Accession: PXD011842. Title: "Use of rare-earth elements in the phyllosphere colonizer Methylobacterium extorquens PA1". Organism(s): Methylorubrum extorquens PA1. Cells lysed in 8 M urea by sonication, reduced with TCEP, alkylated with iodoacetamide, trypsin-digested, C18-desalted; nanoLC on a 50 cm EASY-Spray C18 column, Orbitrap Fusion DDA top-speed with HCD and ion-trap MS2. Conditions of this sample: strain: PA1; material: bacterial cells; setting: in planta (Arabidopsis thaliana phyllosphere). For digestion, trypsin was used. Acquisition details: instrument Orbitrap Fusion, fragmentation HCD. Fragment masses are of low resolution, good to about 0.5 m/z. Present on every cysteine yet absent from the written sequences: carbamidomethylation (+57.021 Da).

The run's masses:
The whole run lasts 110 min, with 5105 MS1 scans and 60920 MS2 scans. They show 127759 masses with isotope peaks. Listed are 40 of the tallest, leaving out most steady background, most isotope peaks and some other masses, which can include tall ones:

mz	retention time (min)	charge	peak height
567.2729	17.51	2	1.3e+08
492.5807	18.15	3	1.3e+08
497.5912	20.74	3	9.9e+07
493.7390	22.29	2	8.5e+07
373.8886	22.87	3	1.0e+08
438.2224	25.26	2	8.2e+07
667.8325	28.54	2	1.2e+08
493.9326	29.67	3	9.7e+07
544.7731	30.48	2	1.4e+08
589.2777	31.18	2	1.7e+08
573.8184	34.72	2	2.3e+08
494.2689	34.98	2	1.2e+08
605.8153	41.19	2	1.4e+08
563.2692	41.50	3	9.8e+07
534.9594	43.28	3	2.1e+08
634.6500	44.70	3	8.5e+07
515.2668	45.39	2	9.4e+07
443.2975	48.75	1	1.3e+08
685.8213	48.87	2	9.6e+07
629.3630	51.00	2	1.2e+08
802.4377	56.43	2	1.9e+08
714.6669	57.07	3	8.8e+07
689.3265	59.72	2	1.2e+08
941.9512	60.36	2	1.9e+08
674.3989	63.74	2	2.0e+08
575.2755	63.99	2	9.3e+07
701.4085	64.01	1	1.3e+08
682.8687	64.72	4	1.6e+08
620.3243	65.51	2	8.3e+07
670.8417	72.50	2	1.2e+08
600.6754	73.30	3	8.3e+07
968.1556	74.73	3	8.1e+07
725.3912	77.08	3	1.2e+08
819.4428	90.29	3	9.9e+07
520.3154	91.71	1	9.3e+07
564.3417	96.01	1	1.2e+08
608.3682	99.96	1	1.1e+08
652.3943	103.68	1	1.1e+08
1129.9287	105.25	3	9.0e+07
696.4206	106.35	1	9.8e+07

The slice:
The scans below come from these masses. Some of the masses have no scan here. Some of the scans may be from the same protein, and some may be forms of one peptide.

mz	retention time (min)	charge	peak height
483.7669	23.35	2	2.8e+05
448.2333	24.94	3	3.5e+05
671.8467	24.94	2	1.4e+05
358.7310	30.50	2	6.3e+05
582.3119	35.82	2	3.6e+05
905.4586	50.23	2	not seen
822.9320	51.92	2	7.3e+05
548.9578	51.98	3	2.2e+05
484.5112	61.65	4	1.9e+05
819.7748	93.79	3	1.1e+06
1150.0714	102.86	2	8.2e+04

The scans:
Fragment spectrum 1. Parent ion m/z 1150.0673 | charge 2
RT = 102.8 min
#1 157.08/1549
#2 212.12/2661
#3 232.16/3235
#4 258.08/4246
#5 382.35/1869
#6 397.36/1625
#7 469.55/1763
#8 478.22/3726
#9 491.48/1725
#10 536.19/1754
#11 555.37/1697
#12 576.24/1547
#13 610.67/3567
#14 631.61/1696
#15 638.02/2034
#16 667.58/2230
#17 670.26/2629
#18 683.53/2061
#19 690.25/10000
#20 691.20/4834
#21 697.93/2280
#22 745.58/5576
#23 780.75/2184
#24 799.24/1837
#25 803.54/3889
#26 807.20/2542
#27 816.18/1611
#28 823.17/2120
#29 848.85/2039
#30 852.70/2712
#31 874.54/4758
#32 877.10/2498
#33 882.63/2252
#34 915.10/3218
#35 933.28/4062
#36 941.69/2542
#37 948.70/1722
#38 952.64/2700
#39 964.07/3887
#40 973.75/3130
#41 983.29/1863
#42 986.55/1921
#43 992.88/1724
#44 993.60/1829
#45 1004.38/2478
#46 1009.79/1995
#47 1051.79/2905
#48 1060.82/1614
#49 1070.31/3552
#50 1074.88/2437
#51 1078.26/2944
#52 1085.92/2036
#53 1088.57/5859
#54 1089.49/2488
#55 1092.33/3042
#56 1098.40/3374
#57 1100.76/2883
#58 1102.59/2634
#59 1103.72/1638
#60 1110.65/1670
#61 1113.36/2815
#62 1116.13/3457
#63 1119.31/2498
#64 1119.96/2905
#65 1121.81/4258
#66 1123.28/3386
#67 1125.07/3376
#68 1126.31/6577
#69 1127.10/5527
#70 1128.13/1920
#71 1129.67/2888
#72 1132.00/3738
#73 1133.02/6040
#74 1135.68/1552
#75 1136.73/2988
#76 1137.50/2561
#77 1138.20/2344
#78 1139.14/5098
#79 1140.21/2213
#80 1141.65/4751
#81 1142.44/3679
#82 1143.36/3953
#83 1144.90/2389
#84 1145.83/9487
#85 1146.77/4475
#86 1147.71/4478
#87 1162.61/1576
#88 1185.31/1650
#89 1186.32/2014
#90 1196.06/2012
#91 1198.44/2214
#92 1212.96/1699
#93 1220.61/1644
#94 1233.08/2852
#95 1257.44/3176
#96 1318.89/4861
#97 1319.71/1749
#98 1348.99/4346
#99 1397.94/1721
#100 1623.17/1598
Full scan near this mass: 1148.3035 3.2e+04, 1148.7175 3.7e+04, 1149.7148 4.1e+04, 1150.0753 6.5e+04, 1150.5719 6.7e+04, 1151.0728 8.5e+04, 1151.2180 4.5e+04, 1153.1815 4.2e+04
Hits:
1) VTQEPVDLVVMDVALPDMDGR 99%
Source protein: DNA-binding response regulator (BK022_18935, A0A1S1P1B5, Methylorubrum extorquens)
Explained peaks: {"690.25": "y6", "1088.57": "y10", "1318.89": "y12", "691.20": "y6 iso1", "874.54": "y8", "803.54": "y7", "478.22": "y4", "610.67": "y11 2+", "232.16": "y2", "973.75": "y9", "1100.76": "y20 2+", "1089.49": "y10 iso1", "882.63": "b8", "1319.71": "y12 iso1", "555.37": "b5", "576.24": "y5-NH3"}

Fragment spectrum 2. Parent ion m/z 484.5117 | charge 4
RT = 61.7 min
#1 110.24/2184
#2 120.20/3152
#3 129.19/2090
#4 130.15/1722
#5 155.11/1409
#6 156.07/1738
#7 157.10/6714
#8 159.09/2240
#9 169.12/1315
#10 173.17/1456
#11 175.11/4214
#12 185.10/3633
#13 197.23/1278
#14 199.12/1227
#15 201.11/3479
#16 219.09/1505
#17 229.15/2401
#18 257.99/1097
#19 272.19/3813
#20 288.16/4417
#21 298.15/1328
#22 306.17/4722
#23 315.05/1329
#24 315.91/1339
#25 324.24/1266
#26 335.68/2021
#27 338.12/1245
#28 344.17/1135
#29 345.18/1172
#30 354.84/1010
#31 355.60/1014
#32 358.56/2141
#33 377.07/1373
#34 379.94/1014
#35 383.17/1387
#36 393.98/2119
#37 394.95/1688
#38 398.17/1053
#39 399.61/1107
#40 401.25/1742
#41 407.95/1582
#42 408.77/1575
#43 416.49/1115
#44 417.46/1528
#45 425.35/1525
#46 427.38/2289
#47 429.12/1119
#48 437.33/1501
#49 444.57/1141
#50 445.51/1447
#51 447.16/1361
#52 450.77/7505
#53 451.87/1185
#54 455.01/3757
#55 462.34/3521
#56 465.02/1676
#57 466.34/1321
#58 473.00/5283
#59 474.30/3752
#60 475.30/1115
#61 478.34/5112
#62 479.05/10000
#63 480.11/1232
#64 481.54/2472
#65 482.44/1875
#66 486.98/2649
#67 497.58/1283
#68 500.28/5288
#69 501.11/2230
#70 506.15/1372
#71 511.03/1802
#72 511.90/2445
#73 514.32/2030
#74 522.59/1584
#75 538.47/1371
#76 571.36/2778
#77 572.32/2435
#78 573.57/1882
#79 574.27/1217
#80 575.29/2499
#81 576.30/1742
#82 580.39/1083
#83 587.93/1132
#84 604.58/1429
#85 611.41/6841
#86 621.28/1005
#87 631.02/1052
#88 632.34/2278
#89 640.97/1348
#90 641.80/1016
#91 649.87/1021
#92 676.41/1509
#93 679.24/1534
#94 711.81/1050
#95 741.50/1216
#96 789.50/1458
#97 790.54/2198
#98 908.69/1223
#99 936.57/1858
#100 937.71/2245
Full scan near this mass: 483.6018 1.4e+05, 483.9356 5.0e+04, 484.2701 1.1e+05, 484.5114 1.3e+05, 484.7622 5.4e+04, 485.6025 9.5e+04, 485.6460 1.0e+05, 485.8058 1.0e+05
Hits:
1) ALEGHAPSHVFLTTWLR 99%
Source protein: SDR family oxidoreductase (KEC54_22295, A0AAX3WGC9, Methylorubrum extorquens)
Explained peaks: {"450.77": "b9 2+", "157.10": "a2 or y1-H2O", "500.28": "b10 2+", "288.16": "y2", "175.11": "y1", "474.30": "y3", "185.10": "b2", "120.20": "immonium F", "575.29": "y4", "159.09": "immonium W", "936.57": "y7", "676.41": "y5 or b7", "789.50": "y6", "475.30": "y3 iso1"}

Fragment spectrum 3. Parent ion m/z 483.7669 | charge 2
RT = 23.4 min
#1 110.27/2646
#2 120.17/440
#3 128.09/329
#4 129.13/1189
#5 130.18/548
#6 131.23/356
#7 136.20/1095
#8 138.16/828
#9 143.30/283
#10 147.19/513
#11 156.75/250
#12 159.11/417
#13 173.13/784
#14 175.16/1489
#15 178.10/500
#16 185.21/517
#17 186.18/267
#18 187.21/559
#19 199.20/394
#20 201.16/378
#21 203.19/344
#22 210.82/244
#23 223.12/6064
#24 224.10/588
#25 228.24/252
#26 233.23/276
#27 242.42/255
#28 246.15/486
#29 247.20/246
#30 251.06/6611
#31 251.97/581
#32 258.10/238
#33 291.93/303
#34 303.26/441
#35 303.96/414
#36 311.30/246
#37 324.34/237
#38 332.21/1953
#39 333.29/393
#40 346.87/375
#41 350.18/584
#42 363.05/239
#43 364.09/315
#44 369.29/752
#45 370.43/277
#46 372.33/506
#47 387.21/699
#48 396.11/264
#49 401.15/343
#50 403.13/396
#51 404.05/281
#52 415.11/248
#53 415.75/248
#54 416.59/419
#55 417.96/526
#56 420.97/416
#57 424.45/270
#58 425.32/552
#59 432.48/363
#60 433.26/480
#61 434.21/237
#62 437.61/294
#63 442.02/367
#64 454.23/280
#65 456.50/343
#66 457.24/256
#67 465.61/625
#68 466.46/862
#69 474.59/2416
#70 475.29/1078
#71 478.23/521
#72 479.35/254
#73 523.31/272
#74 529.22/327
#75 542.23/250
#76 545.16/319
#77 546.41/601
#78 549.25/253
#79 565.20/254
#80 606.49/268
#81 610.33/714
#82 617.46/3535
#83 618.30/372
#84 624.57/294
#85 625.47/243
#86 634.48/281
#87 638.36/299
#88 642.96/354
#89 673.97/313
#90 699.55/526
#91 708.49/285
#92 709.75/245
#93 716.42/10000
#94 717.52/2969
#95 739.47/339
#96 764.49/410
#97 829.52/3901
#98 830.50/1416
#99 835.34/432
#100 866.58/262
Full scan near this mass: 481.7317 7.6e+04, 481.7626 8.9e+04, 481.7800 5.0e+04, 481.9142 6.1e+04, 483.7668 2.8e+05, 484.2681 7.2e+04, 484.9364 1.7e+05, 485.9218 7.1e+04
Hits:
1) HLVAQGWR 99%
Source protein: SDR family oxidoreductase (KEC54_22295, A0AAX3WGC9, Methylorubrum extorquens)
Explained peaks: {"716.42": "y6", "251.06": "b2", "223.12": "a2", "829.52": "y7", "617.46": "y5", "717.52": "y6 iso1", "474.59": "p-H2O 2+", "332.21": "b3-H2O", "175.16": "y1", "830.50": "y7 iso1", "546.41": "y4", "350.18": "b3", "159.11": "immonium W", "618.30": "y5 iso1", "233.23": "b2-H2O", "606.49": "b6", "549.25": "b5"}

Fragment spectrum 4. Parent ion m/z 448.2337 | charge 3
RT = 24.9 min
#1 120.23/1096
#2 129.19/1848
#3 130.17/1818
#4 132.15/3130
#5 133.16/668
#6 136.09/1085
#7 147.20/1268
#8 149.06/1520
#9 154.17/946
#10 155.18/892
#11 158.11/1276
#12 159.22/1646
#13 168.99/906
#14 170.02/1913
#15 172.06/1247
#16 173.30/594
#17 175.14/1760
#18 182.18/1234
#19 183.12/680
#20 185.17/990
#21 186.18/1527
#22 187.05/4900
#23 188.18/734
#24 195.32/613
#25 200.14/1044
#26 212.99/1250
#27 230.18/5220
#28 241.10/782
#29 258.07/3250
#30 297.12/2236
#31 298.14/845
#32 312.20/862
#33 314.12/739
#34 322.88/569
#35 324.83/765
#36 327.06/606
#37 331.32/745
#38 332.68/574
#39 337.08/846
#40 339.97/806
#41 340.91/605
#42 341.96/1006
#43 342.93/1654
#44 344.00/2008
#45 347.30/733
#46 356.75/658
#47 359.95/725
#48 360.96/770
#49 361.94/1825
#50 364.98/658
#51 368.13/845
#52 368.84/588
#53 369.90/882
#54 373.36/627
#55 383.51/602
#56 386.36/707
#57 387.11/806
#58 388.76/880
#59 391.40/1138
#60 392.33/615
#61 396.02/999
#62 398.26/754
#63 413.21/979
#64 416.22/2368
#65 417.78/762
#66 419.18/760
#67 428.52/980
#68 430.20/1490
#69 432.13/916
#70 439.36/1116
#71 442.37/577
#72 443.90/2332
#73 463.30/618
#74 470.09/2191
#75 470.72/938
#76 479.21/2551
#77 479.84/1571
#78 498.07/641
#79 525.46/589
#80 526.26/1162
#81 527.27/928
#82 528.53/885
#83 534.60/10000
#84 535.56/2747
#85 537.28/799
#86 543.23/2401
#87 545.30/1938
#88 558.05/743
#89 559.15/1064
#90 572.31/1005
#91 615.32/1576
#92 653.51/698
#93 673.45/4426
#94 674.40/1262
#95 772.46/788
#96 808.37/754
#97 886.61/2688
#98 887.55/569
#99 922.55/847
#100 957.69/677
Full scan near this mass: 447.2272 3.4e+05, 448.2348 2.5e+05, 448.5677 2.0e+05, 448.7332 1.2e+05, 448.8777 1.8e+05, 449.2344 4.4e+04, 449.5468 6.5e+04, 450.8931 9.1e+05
Hits:
1) AWQANVTRPGDK 98%
Source protein: Uncharacterized protein (KEC54_03890, A0AAX3WIY2, Methylorubrum extorquens)
Explained peaks: {"534.60": "y10-H2O 2+", "230.18": "a2", "673.45": "y6", "258.07": "b2", "886.61": "y8", "479.21": "y9 2+", "543.23": "y10 2+ or a5", "416.22": "y4", "443.90": "y8 2+", "129.19": "y1-H2O", "159.22": "immonium W", "147.20": "y1", "674.40": "y6 iso1", "572.31": "y5", "368.13": "b3-H2O", "387.11": "y7 2+", "772.46": "y7", "398.26": "y4-H2O", "957.69": "y9", "887.55": "y8 iso1"}

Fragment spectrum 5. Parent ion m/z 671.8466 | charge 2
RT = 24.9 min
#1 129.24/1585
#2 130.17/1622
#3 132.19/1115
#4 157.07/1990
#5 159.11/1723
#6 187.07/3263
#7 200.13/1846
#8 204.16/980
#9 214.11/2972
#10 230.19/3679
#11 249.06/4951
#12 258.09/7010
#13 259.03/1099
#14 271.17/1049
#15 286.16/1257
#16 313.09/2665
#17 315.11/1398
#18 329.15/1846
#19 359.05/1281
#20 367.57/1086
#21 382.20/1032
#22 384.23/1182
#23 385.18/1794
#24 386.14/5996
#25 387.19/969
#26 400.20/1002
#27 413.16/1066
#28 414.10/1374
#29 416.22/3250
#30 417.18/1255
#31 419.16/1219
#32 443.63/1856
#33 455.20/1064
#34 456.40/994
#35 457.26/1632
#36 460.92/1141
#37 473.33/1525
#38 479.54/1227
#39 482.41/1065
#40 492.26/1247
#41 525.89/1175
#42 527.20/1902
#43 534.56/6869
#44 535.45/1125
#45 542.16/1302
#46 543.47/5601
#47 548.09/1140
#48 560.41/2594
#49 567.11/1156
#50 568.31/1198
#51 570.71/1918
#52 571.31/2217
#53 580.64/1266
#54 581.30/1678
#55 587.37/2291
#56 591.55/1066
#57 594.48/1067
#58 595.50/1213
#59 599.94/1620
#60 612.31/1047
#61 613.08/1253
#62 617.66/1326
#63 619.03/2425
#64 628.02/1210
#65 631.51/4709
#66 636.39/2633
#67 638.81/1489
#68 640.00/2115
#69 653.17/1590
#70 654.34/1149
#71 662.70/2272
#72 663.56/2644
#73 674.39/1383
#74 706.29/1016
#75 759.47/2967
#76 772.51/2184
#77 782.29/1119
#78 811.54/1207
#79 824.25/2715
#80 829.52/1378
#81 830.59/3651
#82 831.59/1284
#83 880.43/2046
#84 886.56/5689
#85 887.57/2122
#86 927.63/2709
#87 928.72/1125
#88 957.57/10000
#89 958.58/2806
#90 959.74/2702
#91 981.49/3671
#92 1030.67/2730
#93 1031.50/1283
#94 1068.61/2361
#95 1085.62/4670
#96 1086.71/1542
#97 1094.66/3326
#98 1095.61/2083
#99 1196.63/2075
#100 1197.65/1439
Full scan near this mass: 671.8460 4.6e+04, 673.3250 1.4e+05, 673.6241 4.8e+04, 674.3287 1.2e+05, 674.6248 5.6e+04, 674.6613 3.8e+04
Same neutral mass as scan 4, in a different charge state and at about the same time. Recurring here: that scan's b2, y4, y7, y8, y9 and y9 2+.
Hits:
1) AWQANVTRPGDK 99%
Source protein: Uncharacterized protein (KEC54_03890, A0AAX3WIY2, Methylorubrum extorquens)
Explained peaks: {"957.57": "y9", "258.09": "b2", "386.14": "b3", "886.56": "y8", "543.47": "y10 2+", "1085.62": "y10", "230.19": "a2", "416.22": "y4", "958.58": "y9 iso1", "636.39": "y11 2+", "1068.61": "y10-NH3", "571.31": "b5", "772.51": "y7", "887.57": "y8 iso1", "1196.63": "b11", "159.11": "immonium W", "457.26": "b4", "130.17": "y1-NH3", "1086.71": "y10 iso1", "1197.65": "b11 iso1", "417.18": "y4 iso1", "479.54": "y9 2+", "387.19": "b3 iso1"}

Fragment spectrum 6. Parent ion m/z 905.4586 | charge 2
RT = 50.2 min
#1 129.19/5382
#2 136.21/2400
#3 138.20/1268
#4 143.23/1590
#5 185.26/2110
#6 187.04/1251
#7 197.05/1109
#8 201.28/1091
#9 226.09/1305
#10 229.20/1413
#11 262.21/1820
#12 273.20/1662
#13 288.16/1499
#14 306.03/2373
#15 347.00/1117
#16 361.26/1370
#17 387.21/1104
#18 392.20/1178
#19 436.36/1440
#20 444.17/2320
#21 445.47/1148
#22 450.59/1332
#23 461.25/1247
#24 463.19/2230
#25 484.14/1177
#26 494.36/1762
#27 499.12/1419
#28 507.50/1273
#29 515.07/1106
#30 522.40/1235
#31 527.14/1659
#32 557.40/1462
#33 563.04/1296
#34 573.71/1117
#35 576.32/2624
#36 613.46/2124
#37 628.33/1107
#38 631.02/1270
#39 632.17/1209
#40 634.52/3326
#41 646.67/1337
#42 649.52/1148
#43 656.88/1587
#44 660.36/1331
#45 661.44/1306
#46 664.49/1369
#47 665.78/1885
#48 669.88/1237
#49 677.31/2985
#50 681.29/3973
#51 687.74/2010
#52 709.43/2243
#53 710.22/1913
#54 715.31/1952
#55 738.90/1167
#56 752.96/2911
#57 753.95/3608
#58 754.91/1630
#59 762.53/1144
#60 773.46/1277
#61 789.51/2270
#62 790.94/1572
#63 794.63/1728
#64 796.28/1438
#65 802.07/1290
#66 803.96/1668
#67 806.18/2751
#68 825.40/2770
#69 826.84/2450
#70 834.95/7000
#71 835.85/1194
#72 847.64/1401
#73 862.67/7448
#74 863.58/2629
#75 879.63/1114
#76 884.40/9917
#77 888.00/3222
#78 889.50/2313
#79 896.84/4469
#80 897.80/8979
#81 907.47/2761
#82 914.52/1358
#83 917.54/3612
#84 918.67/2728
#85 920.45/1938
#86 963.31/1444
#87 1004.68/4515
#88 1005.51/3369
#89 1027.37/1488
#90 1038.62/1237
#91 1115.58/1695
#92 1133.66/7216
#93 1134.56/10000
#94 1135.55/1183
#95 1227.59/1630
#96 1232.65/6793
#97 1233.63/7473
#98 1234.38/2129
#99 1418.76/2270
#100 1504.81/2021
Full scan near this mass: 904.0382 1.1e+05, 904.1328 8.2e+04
Hits: no peptide assigned

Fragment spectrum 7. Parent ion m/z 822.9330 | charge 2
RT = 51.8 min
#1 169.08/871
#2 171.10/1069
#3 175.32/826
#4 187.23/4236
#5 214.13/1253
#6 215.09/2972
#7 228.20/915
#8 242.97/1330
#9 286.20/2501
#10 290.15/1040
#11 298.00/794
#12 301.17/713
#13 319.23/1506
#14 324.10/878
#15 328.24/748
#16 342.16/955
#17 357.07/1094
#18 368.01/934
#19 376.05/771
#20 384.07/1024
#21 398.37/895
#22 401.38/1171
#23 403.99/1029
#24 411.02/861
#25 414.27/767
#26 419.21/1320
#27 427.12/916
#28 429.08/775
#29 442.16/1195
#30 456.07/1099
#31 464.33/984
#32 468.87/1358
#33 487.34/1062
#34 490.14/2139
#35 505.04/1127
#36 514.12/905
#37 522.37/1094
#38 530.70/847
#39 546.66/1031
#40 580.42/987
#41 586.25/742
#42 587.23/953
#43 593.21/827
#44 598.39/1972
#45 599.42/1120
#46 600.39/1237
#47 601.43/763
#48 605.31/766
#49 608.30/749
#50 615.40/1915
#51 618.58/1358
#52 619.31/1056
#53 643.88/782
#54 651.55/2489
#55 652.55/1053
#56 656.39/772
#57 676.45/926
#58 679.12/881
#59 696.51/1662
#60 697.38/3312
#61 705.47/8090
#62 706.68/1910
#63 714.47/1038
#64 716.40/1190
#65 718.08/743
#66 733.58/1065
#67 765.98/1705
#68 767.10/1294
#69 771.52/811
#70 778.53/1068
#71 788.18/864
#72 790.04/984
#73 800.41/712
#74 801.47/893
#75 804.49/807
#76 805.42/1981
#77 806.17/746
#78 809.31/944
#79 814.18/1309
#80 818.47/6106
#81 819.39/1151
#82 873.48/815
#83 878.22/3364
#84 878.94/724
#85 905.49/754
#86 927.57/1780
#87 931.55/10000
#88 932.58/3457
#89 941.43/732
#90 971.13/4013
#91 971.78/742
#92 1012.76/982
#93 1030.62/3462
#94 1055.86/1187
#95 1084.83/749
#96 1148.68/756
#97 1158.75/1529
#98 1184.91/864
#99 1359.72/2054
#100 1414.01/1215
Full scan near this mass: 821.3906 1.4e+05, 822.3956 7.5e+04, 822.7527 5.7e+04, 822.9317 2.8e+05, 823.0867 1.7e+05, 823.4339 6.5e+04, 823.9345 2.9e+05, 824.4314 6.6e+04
Hits:
1) TLASNQVLLSQAEDR 99%
Source protein: Uncharacterized protein (KEC54_03890, A0AAX3WIY2, Methylorubrum extorquens)
Explained peaks: {"931.55": "y8", "705.47": "y6", "818.47": "y7", "187.23": "a2", "1030.62": "y9", "932.58": "y8 iso1", "697.38": "b7-NH3", "215.09": "b2", "286.20": "b3", "1359.72": "y12", "598.39": "b6-NH3", "615.40": "b6", "696.51": "b7-H2O", "1158.75": "y10", "419.21": "y3", "814.18": "p-H2O 2+", "819.39": "y7 iso1", "487.34": "b5", "290.15": "y2", "714.47": "b7", "801.47": "y7-NH3", "175.32": "y1", "800.41": "y7-H2O"}

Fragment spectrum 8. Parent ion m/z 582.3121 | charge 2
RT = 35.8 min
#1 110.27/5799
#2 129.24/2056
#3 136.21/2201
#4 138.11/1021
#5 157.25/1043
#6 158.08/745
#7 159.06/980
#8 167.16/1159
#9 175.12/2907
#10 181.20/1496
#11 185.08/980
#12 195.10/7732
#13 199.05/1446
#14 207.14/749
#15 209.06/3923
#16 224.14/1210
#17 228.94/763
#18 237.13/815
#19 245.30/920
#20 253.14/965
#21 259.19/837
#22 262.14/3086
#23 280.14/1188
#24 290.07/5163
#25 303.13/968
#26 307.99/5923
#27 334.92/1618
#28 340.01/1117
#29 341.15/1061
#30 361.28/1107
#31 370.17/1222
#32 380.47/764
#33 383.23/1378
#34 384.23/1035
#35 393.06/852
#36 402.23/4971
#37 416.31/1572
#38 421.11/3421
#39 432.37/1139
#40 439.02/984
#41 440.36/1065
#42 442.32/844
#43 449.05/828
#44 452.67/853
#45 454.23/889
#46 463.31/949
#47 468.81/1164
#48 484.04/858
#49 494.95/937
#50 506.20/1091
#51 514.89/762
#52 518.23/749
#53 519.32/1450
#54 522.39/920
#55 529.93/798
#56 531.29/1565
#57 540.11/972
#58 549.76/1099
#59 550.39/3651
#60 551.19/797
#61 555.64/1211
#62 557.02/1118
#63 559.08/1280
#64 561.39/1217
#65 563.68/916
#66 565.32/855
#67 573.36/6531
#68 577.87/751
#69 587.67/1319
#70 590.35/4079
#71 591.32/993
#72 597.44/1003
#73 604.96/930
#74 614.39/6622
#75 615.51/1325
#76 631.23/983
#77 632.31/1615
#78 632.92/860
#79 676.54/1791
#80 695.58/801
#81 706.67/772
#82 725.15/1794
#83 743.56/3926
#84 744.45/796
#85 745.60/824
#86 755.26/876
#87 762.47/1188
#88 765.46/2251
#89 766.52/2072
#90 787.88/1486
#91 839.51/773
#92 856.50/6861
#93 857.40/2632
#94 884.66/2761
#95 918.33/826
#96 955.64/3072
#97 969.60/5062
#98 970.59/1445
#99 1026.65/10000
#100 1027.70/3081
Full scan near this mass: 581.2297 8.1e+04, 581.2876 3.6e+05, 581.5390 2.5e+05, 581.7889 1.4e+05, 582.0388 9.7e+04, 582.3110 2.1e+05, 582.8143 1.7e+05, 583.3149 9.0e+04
Hits:
1) HGLIEPDLNR 99%
Source protein: SDR family oxidoreductase (KEC54_22295, A0AAX3WGC9, Methylorubrum extorquens)
Explained peaks: {"1026.65": "y9", "195.10": "b2", "856.50": "y7", "614.39": "y5", "573.36": "p-H2O 2+", "307.99": "y5 2+", "969.60": "y8", "402.23": "y3", "743.56": "y6", "550.39": "b5", "1027.70": "y9 iso1", "175.12": "y1", "857.40": "y7 iso1", "970.59": "y8 iso1", "615.51": "y5 iso1", "280.14": "a3", "762.47": "b7", "167.16": "a2", "551.19": "b5 iso1", "839.51": "y7-NH3"}

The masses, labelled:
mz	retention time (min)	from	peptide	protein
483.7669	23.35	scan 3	HLVAQGWR	SDR family oxidoreductase (A0AAX3WGC9)
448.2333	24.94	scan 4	AWQANVTRPGDK	Uncharacterized protein (A0AAX3WIY2)
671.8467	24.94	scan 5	AWQANVTRPGDK	Uncharacterized protein (A0AAX3WIY2)
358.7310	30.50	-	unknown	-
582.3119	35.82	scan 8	HGLIEPDLNR	SDR family oxidoreductase (A0AAX3WGC9)
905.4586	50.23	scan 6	unknown	-
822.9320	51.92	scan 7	TLASNQVLLSQAEDR	Uncharacterized protein (A0AAX3WIY2)
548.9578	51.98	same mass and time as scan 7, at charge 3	TLASNQVLLSQAEDR	Uncharacterized protein (A0AAX3WIY2)
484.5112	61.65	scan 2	ALEGHAPSHVFLTTWLR	SDR family oxidoreductase (A0AAX3WGC9)
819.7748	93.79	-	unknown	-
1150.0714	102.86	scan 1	VTQEPVDLVVMDVALPDMDGR	DNA-binding response regulator (A0A1S1P1B5)

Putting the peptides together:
- Scans 2, 3 and 8: 3 peptides of SDR family oxidoreductase (KEC54_22295, A0AAX3WGC9, Methylorubrum extorquens). These scans cover residues 21-28, 58-74 and 291-300 of its 353 residues.
- Scans 4, 5 and 7: 2 peptides of Uncharacterized protein (KEC54_03890, A0AAX3WIY2, Methylorubrum extorquens). These scans cover residues 21-32 and 104-118 of its 163 residues.